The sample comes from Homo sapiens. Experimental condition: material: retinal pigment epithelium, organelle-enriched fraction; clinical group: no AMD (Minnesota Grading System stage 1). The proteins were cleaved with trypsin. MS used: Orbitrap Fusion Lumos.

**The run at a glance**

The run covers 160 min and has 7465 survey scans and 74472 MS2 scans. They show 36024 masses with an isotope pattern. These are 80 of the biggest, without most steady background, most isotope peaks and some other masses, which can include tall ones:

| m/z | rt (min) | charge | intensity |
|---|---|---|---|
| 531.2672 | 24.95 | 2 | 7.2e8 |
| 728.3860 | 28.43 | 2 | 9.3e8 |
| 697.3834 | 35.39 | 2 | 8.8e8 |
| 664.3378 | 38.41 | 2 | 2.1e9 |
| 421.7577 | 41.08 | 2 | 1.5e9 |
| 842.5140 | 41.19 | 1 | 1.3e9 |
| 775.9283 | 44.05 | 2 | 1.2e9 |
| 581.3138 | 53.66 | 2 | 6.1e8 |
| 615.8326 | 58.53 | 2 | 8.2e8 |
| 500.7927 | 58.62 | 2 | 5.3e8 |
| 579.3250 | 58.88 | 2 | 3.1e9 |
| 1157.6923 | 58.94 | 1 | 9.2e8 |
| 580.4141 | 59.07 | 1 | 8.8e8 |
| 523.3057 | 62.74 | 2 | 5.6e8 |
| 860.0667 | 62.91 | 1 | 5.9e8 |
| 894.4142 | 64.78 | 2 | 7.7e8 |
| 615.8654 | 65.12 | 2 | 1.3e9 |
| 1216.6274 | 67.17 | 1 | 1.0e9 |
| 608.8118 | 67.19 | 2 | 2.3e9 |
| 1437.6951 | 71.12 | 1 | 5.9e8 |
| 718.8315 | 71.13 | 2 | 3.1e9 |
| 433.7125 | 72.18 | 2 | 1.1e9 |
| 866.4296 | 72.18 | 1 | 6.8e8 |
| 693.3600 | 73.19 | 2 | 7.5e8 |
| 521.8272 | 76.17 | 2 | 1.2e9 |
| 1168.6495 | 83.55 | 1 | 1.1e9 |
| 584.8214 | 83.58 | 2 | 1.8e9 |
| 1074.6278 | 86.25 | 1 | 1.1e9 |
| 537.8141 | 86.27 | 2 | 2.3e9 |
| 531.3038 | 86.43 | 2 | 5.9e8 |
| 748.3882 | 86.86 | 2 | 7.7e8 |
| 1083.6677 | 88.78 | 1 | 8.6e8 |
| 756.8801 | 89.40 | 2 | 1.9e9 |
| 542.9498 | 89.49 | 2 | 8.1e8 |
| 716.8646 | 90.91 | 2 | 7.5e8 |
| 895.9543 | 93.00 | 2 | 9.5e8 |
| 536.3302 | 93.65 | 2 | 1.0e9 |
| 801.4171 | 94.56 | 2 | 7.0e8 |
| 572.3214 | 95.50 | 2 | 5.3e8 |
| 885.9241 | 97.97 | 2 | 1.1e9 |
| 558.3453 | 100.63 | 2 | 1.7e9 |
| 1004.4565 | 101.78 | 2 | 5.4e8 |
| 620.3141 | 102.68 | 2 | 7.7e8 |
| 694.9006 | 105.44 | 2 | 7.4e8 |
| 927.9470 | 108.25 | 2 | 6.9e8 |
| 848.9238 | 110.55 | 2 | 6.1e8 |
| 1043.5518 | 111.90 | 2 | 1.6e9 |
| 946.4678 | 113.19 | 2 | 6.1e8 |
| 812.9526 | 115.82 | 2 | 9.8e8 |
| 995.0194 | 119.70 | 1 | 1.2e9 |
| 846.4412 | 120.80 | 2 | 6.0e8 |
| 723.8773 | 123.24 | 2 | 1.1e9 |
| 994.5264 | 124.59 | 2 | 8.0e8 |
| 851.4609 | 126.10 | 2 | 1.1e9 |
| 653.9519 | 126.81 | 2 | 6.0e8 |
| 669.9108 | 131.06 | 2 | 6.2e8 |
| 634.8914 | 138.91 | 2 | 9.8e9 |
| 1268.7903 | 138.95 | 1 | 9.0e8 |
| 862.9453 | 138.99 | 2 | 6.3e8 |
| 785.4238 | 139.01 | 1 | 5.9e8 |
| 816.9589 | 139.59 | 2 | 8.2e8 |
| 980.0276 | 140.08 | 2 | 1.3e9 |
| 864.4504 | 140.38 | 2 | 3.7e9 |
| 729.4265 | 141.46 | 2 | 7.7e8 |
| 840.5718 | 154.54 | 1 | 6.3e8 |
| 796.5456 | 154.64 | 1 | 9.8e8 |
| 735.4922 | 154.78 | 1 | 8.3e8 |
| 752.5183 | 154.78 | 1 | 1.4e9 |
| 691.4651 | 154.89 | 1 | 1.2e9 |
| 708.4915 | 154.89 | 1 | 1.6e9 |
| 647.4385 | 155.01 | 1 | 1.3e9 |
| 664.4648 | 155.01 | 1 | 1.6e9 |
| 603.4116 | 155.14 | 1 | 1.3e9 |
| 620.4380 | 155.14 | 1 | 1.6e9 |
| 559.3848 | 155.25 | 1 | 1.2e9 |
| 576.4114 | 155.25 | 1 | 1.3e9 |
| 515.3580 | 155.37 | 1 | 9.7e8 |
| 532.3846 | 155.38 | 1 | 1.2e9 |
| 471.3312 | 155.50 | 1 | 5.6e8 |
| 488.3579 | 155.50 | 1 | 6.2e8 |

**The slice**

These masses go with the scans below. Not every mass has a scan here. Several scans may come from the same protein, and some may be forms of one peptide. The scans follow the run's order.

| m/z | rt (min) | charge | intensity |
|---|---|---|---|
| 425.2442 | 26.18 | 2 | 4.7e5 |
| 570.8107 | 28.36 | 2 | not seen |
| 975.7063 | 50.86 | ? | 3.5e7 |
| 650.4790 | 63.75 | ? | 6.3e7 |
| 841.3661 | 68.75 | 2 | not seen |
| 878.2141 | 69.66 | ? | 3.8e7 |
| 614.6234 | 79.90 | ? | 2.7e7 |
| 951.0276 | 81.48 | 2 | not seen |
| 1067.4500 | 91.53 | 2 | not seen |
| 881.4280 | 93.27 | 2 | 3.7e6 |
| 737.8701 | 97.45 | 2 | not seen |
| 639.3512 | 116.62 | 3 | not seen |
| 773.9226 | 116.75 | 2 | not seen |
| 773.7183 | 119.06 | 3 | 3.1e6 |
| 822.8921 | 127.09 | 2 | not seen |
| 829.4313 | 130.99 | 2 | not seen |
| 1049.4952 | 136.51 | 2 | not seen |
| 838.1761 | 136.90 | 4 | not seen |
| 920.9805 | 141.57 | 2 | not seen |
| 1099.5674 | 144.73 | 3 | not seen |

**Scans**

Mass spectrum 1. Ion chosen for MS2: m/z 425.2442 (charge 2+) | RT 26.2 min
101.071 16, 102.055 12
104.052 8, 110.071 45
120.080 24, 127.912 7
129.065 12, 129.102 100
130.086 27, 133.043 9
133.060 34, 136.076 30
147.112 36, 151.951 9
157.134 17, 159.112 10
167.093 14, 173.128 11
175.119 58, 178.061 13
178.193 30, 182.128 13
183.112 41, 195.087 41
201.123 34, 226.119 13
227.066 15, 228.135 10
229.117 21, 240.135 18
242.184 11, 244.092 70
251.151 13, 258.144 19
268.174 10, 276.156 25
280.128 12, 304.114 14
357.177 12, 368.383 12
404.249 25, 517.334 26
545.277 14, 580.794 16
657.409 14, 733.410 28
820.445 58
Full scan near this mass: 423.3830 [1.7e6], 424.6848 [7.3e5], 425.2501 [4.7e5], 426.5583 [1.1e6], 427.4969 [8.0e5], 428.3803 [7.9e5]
Peak assignments: none
Possible peptides: not identified
A peptide near this m/z would explain some peaks: LDQVSSEIKEK, 3+, precursor 425.90. Ions: y1 (147.112); b2 (229.117); y2 (276.156); b3 (357.177); y3 (404.249); y4 (517.334); y6 (733.410); y7 (820.445)

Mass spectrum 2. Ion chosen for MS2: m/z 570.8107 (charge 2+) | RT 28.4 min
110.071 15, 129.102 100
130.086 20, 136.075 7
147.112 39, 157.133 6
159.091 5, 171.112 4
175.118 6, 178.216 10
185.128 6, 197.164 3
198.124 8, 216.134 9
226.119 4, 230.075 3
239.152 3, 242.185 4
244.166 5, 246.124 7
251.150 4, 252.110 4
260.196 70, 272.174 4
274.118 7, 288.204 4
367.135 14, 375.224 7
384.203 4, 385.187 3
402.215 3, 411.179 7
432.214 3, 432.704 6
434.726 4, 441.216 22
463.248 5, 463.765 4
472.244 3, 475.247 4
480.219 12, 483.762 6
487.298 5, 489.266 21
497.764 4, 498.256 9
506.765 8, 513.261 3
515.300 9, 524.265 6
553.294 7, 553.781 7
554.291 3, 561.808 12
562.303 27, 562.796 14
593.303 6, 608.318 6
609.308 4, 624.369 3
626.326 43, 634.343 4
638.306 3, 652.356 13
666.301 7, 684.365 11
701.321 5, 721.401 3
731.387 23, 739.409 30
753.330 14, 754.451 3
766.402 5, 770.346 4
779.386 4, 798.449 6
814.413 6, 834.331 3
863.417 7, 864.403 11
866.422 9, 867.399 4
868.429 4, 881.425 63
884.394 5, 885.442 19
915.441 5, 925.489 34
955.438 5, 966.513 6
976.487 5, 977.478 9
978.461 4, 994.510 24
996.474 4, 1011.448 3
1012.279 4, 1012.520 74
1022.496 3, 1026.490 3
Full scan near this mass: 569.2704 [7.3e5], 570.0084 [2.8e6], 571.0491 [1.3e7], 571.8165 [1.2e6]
Peak assignments: imm. H (110.071); y1-H2O (129.102); y1-NH3 (130.086); y1 (147.112); imm. W (159.091); b2-H2O (198.124); b2 (216.134); internal ND (230.075); y2-H2O (242.185); internal SW-CO (246.124); internal LH (251.150); internal HN (252.110); y2 (260.196); internal SW (274.118); internal HND (367.135); y3 (375.224); b3-H2O (384.203); b3-NH3 (385.187); b3 (402.215); b7-H2O++ (432.214); b7-NH3++ (432.704); b7++ (441.216); y7++ (463.248); y4-NH3 (472.244); internal LHND (480.219); y4 (489.266); b8++ (497.764); y8-NH3++ (498.256); y8++ (506.765); b4 (515.300); internal SWLH (524.265); prec-H2O++ (561.808); prec-NH3++ (562.303); y5-H2O (608.318); y5 (626.326); b5-H2O (634.343); b5 (652.356); y6-H2O (721.401); y6 (739.409); b6 (766.402); b7-H2O (863.417); b7-NH3 (864.403); b7 (881.425); y7 (925.489); a8 (966.513); b8-NH3 (977.478); b8 (994.510); y8 (1012.520)
Possible peptides:
* KSWLHNDLK (confidence 99%)

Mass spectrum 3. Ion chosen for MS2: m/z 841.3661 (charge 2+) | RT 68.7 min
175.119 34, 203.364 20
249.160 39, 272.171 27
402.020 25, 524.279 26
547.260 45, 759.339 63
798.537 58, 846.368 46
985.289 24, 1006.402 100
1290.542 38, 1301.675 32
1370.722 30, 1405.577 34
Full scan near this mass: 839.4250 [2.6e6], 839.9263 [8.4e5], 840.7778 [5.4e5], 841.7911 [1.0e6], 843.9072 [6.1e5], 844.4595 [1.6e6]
Peak assignments: y1 (175.119); a2 (249.160); y4 (547.260); y6 (759.339); y7 (846.368); y8 (1006.402); y11 (1290.542); y12 (1405.577)
Possible peptides:
* YLDNGLC[+57.0215]SPDGEWR (confidence 99%)

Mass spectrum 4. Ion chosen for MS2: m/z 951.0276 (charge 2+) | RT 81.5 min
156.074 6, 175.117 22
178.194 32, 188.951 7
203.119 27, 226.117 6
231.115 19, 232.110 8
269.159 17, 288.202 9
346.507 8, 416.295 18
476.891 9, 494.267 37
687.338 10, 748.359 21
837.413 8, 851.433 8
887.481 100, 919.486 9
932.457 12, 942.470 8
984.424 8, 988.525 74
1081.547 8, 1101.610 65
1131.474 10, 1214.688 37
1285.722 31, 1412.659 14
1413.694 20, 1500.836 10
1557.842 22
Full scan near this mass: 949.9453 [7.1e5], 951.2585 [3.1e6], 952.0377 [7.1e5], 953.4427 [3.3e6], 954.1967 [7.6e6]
Peak assignments: y1 (175.117); a2 (203.119); b2 (231.115); y2 (288.202); y3 (416.295); b7 (687.338); y8 (887.481); y9 (988.525); y10 (1101.610); y11 (1214.688); y12 (1285.722); y14 (1500.836); y15 (1557.842)
Possible peptides:
* MVLGSQALLTPTSADKLR (confidence 99%)

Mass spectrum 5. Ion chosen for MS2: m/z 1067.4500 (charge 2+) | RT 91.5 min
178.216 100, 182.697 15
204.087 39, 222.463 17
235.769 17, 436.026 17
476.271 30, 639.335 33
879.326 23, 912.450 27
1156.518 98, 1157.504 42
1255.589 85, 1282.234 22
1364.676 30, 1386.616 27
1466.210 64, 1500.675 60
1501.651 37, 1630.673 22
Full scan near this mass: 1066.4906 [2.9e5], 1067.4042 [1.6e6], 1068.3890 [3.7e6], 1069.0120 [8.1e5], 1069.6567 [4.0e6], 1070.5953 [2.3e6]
Peak assignments: y4 (476.271); y5 (639.335); y7 (912.450); y9 (1156.518); y10 (1255.589); y11 (1386.616); y12 (1500.675)
Possible peptides:
* DSSSQENMVEDC[+57.0215]LYETVK (confidence 90%)

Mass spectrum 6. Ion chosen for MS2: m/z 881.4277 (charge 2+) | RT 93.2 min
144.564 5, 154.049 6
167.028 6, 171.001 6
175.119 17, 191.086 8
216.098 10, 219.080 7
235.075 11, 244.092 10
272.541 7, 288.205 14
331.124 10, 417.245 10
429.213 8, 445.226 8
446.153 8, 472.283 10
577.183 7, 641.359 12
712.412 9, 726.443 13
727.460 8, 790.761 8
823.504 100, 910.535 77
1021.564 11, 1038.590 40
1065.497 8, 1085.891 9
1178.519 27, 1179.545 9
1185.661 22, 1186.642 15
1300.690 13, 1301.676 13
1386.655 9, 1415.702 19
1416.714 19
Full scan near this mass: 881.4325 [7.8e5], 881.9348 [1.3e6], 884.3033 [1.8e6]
Peak assignments: y1 (175.119); a2 (191.086); internal SQ (216.098); b2 (219.080); internal QD (244.092); y2 (288.205); internal SQD (331.124); y3 (417.245); internal SQDD (446.153); b5 (577.183); y6 (726.443); y7 (823.504); y8 (910.535); y9-NH3 (1021.564); y9 (1038.590); y10 (1185.661); y11 (1300.690); y12 (1415.702); y12 isotope (1416.714)
Possible peptides:
* MSQDDFQSPPIVELR (confidence 99%)

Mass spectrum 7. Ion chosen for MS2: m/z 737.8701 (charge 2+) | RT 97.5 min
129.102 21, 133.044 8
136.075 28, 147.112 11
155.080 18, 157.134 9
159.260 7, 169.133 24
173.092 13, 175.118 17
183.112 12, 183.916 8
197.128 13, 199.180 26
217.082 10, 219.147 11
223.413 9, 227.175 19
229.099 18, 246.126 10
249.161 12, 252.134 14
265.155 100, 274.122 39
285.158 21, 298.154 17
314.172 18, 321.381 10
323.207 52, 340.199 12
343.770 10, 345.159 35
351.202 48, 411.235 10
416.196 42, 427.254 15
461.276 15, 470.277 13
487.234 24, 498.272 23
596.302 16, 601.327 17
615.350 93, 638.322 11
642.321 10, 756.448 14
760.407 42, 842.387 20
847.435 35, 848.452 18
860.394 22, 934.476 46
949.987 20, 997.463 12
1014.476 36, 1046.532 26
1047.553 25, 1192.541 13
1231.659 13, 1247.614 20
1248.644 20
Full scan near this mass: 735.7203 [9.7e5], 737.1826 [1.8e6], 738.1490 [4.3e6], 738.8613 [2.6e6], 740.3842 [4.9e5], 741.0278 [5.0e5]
Peak assignments: a3 (246.126); internal PGP (252.134); y2 (265.155); b3 (274.122); b4 (345.159); internal PGPV (351.202); b5 (416.196); y4 (461.276); b6 (487.234); internal PGPVF (498.272); y6 (615.350); b10-H2O (842.387); b10 (860.394); b12 (1014.476)
Possible peptides:
* AAMAAAQSGTPGPVFV (confidence 90%)

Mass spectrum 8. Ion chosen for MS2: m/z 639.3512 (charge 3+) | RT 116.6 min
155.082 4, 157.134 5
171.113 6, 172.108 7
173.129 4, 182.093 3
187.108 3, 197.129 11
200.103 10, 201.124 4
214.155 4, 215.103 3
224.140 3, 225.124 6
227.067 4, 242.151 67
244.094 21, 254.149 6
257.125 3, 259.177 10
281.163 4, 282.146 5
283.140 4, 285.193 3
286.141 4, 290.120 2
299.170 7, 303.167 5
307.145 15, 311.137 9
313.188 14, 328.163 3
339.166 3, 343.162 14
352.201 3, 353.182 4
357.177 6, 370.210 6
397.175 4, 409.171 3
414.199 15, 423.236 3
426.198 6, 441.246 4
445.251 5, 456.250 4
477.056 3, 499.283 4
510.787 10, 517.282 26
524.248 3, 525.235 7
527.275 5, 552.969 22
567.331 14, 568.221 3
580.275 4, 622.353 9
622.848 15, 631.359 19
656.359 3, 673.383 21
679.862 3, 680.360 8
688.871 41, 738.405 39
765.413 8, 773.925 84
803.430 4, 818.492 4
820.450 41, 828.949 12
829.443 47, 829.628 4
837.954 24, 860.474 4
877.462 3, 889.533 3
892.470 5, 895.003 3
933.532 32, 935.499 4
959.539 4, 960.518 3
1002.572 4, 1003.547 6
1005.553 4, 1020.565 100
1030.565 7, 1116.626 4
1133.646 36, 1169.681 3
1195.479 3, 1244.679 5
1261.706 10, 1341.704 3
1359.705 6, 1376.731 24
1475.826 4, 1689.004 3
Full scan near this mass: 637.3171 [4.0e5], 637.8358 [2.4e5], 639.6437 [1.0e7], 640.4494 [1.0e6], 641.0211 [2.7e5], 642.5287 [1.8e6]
Peak assignments: internal AV (171.113); internal QA-CO (172.108); internal LS-CO (173.129); internal VD-CO (187.108); internal QA (200.103); internal LS (201.124); a3 (214.155); internal VD (215.103); b3-H2O (224.140); b3 (242.151); internal DQ (244.094); internal AVD (286.141); y2-NH3 (290.120); internal QAV (299.170); y2 (307.145); internal ALQ (313.188); internal VDQ (343.162); b4-H2O (352.201); b4-NH3 (353.182); internal DQL (357.177); b4 (370.210); internal QAVD (414.199); b5-H2O (423.236); b5 (441.246); y8++ (510.787); y4 (517.282); internal RPLC[+57.0215] (527.275); y9++ (567.331); y10-H2O++ (622.353); y10-NH3++ (622.848); y10++ (631.359); y5-NH3 (656.359); y5 (673.383); y11-H2O++ (679.862); y11-NH3++ (680.360); y11++ (688.871); y12++ (738.405); y13-NH3++ (765.413); y13++ (773.925); y6-NH3 (803.430); y6 (820.450); y14-H2O++ (828.949); y14-NH3++ (829.443); y14++ (837.954); y7 (933.532); y8-NH3 (1003.547); y8 (1020.565); y9-NH3 (1116.626); y9 (1133.646); y10-NH3 (1244.679); y10 (1261.706); y11-NH3 (1359.705); y11 (1376.731); y12 (1475.826)
Possible peptides:
* GALQAVDQLSLFRPLC[+57.0215]K (confidence 99%)

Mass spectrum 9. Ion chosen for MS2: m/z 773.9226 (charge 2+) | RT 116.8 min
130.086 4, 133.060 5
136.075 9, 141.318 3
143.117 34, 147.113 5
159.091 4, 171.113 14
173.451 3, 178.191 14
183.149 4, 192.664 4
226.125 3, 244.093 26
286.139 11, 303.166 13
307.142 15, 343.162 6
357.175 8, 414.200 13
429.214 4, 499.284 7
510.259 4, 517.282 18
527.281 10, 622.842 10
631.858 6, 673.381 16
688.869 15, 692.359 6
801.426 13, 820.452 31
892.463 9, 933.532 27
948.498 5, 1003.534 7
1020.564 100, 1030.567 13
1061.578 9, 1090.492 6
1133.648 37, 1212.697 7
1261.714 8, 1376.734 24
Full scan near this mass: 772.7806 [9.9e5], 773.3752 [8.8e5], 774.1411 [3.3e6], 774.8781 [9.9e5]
Against scan 8, this peptide measures about 369.20 Da lighter. Shared peaks include scan 8's y5, y6, y7, y8, y9, y10, y11 and y11++.
Peak assignments: y1-NH3 (130.086); a2 (143.117); y1 (147.113); b2 (171.113); internal DQ (244.093); b3 (286.139); y2 (307.142); internal VDQ (343.162); internal DQL (357.175); b4 (414.200); a5 (499.284); b5-NH3 (510.259); y4 (517.282); b5 (527.281); y10-NH3++ (622.842); y5 (673.381); y11++ (688.869); b12-NH3++ (692.359); y6 (820.452); y7 (933.532); y8-NH3 (1003.534); y8 (1020.564); b9 (1030.567); y9 (1133.648); y10 (1261.714); y11 (1376.734)
Possible peptides:
* AVDQLSLFRPLC[+57.0215]K (confidence 99%)

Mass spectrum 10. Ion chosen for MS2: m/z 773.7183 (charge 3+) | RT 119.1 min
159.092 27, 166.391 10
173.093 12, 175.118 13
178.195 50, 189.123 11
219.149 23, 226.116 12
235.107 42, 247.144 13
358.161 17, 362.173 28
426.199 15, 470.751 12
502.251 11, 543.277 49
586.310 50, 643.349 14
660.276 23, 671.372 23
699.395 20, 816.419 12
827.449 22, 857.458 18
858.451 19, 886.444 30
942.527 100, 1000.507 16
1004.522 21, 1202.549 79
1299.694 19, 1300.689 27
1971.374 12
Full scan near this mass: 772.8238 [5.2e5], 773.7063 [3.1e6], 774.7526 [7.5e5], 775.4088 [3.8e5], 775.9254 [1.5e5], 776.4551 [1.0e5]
Peak assignments: imm. W (159.092); y2 (189.123); internal PQEA (426.199); y5 (543.277); b5 (660.276); y6 (671.372); y7 (857.458); a7 (858.451); b7 (886.444); y8 (1004.522); b10 (1202.549)
Possible peptides:
* NREEMLLNSDIFWKPQEAV (confidence 99%)

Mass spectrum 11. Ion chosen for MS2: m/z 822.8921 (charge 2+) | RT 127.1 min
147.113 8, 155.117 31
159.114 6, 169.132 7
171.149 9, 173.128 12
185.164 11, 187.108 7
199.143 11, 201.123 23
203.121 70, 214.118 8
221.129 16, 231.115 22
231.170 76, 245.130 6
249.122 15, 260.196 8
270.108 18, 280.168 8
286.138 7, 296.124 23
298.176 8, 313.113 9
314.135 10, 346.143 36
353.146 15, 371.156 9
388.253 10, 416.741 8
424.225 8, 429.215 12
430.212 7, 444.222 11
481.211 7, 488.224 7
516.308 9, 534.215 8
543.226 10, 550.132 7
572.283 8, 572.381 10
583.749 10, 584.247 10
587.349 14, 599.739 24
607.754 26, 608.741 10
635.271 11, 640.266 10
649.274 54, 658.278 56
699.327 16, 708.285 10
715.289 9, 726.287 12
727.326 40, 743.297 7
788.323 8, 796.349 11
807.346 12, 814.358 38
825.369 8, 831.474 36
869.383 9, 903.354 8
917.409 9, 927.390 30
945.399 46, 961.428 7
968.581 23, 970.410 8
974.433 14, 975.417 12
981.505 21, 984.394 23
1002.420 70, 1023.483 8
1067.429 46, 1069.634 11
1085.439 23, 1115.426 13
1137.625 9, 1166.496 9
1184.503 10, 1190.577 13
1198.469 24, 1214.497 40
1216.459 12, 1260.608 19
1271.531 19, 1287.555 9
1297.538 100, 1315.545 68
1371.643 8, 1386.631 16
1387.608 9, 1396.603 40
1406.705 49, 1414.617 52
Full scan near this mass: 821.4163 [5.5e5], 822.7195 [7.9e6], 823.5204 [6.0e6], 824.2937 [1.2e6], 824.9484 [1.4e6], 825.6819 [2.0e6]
Peak assignments: internal VV-CO (171.149); internal TV-CO (173.128); internal VV (199.143); internal TV (201.123); a2 (203.121); b2 (231.115); y2 (231.170); internal ML (245.130); internal GPD (270.108); internal PDT-H2O (296.124); internal PDT (314.135); b3 (346.143); internal GPDT (371.156); b11++ (607.754); b12-H2O++ (649.274); b12++ (658.278); a6 (699.327); b6 (727.326); b7-H2O (796.349); b7 (814.358); a8 (917.409); b8-H2O (927.390); b8 (945.399); b9 (1002.420); b11 (1214.497); a12 (1287.555); b12-H2O (1297.538); b12 (1315.545); b13-H2O (1396.603); b13 (1414.617)
Possible peptides:
* VMDMLHSMGPDTVVI (confidence 99%)

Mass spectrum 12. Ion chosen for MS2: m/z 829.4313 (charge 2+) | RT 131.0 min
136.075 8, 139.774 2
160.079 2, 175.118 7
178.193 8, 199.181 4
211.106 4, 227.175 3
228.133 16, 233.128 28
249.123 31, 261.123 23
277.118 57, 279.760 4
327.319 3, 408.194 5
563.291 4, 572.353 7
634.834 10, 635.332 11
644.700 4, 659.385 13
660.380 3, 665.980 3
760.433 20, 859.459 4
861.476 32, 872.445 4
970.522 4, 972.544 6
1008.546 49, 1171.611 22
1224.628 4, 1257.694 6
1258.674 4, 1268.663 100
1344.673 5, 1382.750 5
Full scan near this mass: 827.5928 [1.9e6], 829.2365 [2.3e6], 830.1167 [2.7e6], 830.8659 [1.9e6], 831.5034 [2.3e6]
Peak assignments: imm. Y (136.075); y1 (175.118); internal QV (228.133); internal PY-CO (233.128); a2 (249.123); internal PY (261.123); b2 (277.118); internal PYF (408.194); y5 (572.353); y11++ (634.834); y11++ isotope (635.332); y6 (659.385); y7 (760.433); y8 (861.476); y9 (1008.546); y10 (1171.611); y11 (1268.663)
Possible peptides:
* FEIPYFTTSGIQVR (confidence 99%)

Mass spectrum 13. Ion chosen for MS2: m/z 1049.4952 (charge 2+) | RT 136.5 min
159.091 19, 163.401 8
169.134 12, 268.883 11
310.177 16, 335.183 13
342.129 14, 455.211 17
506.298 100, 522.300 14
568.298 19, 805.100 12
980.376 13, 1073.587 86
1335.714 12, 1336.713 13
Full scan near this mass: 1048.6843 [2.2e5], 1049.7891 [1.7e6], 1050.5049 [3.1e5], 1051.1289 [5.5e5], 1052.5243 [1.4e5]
Peak assignments: imm. W (159.091); y2 (310.177); internal PED (342.129); internal PEDL (455.211); y4 (506.298); internal PEDLL (568.298); y9 (1073.587); y11 (1335.714); y11 isotope (1336.713)
Possible peptides:
* WDGEGSMYVPEDLLPVYK (confidence 60%)

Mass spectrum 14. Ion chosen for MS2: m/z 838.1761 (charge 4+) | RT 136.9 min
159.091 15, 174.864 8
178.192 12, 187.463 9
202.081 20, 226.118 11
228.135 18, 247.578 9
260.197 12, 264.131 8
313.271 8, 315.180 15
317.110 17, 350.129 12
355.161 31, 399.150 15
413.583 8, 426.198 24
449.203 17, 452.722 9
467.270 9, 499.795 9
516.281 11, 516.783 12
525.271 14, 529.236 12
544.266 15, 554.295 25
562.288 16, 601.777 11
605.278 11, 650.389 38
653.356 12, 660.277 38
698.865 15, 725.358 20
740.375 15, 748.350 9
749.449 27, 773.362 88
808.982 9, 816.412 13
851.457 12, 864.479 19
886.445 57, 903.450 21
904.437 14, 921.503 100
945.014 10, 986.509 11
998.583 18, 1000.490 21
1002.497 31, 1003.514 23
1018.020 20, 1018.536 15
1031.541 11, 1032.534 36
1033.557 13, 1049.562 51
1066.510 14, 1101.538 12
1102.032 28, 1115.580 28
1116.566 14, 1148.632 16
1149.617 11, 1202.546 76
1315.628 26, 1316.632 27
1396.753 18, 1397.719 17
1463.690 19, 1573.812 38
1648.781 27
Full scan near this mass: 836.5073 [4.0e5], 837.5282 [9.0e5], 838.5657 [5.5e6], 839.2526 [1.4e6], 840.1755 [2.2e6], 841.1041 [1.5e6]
Against scan 10, this peptide measures about 1030.54 Da heavier. Shared peaks include scan 10's b5, b7 and b10. Moved by the same mass: scan 10's y5 to 1573.812 (y15 here).
Peak assignments: imm. W (159.091); internal NS (202.081); internal PQ (226.118); internal LN (228.135); y2 (260.197); internal WK (315.180); internal NSD (317.110); internal PQE (355.161); internal PQEA (426.198); y10-H2O++ (516.281); y10-H2O++ isotope (516.783); internal PQEAV (525.271); b4 (529.236); b9++ (544.266); b10++ (601.777); y6 (650.389); b5 (660.277); y7 (749.449); b6 (773.362); y16++ (851.457); y8 (864.479); b7 (886.445); y9 (921.503); b8 (1000.490); y10-H2O (1031.541); y10-NH3 (1032.534); y10 (1049.562); b18++ (1101.538); b18++ isotope (1102.032); y11 (1148.632); b10 (1202.546); b11 (1315.628); b11 isotope (1316.632); y15 (1573.812); b13 (1648.781)
Possible peptides:
* NREEMLLNSDIFWKPQEAVQGDVGSFVLK (confidence 99%)

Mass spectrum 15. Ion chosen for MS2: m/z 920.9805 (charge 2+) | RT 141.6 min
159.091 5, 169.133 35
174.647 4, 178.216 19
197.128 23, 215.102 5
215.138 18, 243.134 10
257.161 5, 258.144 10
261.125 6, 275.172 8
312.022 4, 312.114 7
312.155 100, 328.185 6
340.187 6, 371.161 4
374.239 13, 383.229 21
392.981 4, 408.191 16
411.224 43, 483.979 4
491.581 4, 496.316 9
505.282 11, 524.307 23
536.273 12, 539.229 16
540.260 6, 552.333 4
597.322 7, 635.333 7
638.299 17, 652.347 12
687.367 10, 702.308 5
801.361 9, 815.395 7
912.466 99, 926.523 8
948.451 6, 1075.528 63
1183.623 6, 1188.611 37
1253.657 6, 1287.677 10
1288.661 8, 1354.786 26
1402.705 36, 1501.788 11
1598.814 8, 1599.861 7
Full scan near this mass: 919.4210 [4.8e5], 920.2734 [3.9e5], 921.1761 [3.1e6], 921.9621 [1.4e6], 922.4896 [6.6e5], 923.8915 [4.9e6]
Peak assignments: internal PV-CO (169.133); internal PV (197.128); internal VD (215.102); a2 (215.138); b2 (243.134); y2-H2O (257.161); y2-NH3 (258.144); internal YP (261.125); y2 (275.172); internal PVD (312.155); internal DVL (328.185); b3 (340.187); y3 (374.239); internal PYF (408.191); internal PVDV (411.224); y4 (505.282); internal PVDVL (524.307); b5-H2O (536.273); internal PYFM (539.229); b6-H2O (635.333); internal PYFMV (638.299); y5 (652.347); internal PVDVLY (687.367); y7 (912.466); y8 (1075.528); y9 (1188.611); y10 (1287.677); y11 (1402.705); y12 (1501.788); y13 (1598.814)
Possible peptides:
* ELPVDVLYPYFMVQK (confidence 99%)

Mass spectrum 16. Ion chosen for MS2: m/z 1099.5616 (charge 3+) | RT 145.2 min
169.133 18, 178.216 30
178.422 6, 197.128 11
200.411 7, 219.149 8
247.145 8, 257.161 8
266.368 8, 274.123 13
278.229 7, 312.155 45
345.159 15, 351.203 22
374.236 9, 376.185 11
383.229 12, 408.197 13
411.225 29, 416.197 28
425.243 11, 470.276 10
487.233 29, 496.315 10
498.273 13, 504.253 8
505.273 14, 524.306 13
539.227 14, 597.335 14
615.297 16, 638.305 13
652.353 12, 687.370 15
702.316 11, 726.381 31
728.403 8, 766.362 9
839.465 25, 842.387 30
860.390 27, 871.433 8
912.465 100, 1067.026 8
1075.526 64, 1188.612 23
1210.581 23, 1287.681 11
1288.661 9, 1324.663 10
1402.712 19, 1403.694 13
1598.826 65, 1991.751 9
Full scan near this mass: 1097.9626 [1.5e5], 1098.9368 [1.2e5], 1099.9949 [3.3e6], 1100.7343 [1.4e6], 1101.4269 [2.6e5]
Compared with scan 15, the neutral mass is about 1455.72 Da heavier. The peaks in common include that scan's y4, y5, y7, y8, y9, y10, y11 and y13.
Peak assignments: internal PV-CO (169.133); internal PV (197.128); internal VF-CO (219.149); internal VF (247.145); y2-H2O (257.161); b3 (274.123); internal PVD (312.155); b4 (345.159); internal PGPV (351.203); y3 (374.236); internal FVE (376.185); internal PVDV (411.225); b5 (416.197); internal LPVD (425.243); b6 (487.233); internal PGPVF (498.273); y4 (505.273); internal PVDVL (524.306); internal PGPVFV (597.335); b7 (615.297); internal PYFMV (638.305); y5 (652.353); internal PVDVLY (687.370); b8 (702.316); internal PYFMVQ (766.362); b10-H2O (842.387); b10 (860.390); y7 (912.465); y8 (1075.526); y9 (1188.612); b14 (1210.581); y10 (1287.681); y11 (1402.712); y13 (1598.826)
Possible peptides:
* AAMAAAQSGTPGPVFVELPVDVLYPYFMVQK (confidence 99%)

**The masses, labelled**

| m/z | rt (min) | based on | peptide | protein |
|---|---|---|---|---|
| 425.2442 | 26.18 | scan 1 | not assigned | - |
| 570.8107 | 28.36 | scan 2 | KSWLHNDLK | NDUFS1 |
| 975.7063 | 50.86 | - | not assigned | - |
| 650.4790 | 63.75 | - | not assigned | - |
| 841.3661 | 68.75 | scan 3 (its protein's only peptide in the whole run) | YLDNGLC[+57.0215]SPDGEWR | IDUA (rests on one peptide) |
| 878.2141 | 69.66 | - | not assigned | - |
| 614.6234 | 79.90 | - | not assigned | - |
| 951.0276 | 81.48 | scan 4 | MVLGSQALLTPTSADKLR | ILVBL |
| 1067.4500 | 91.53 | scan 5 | DSSSQENMVEDC[+57.0215]LYETVK | PAG1 |
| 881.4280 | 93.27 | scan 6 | MSQDDFQSPPIVELR | ELMO2 |
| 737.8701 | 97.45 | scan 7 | AAMAAAQSGTPGPVFV | ILVBL |
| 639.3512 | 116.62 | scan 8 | GALQAVDQLSLFRPLC[+57.0215]K | ILVBL |
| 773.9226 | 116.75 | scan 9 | AVDQLSLFRPLC[+57.0215]K | ILVBL |
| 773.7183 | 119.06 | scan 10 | NREEMLLNSDIFWKPQEAV | ILVBL |
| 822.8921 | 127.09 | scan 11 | VMDMLHSMGPDTVVI | PDXK |
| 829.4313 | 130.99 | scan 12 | FEIPYFTTSGIQVR | AP1M1 |
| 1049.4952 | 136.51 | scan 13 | WDGEGSMYVPEDLLPVYK (uncertain) | PDXK, if the peptide is right |
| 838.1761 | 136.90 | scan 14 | NREEMLLNSDIFWKPQEAVQGDVGSFVLK | ILVBL |
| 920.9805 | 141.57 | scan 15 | ELPVDVLYPYFMVQK | ILVBL |
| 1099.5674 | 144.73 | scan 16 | AAMAAAQSGTPGPVFVELPVDVLYPYFMVQK | ILVBL |

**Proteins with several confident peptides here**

- Scans 4, 7, 8, 9, 10, 14, 15 and 16: 8 peptides of 2-hydroxyacyl-CoA lyase 2 (ILVBL, A1L0T0). These scans cover residues 158-174, 191-221, 288-305 and 376-404 of its 632 residues.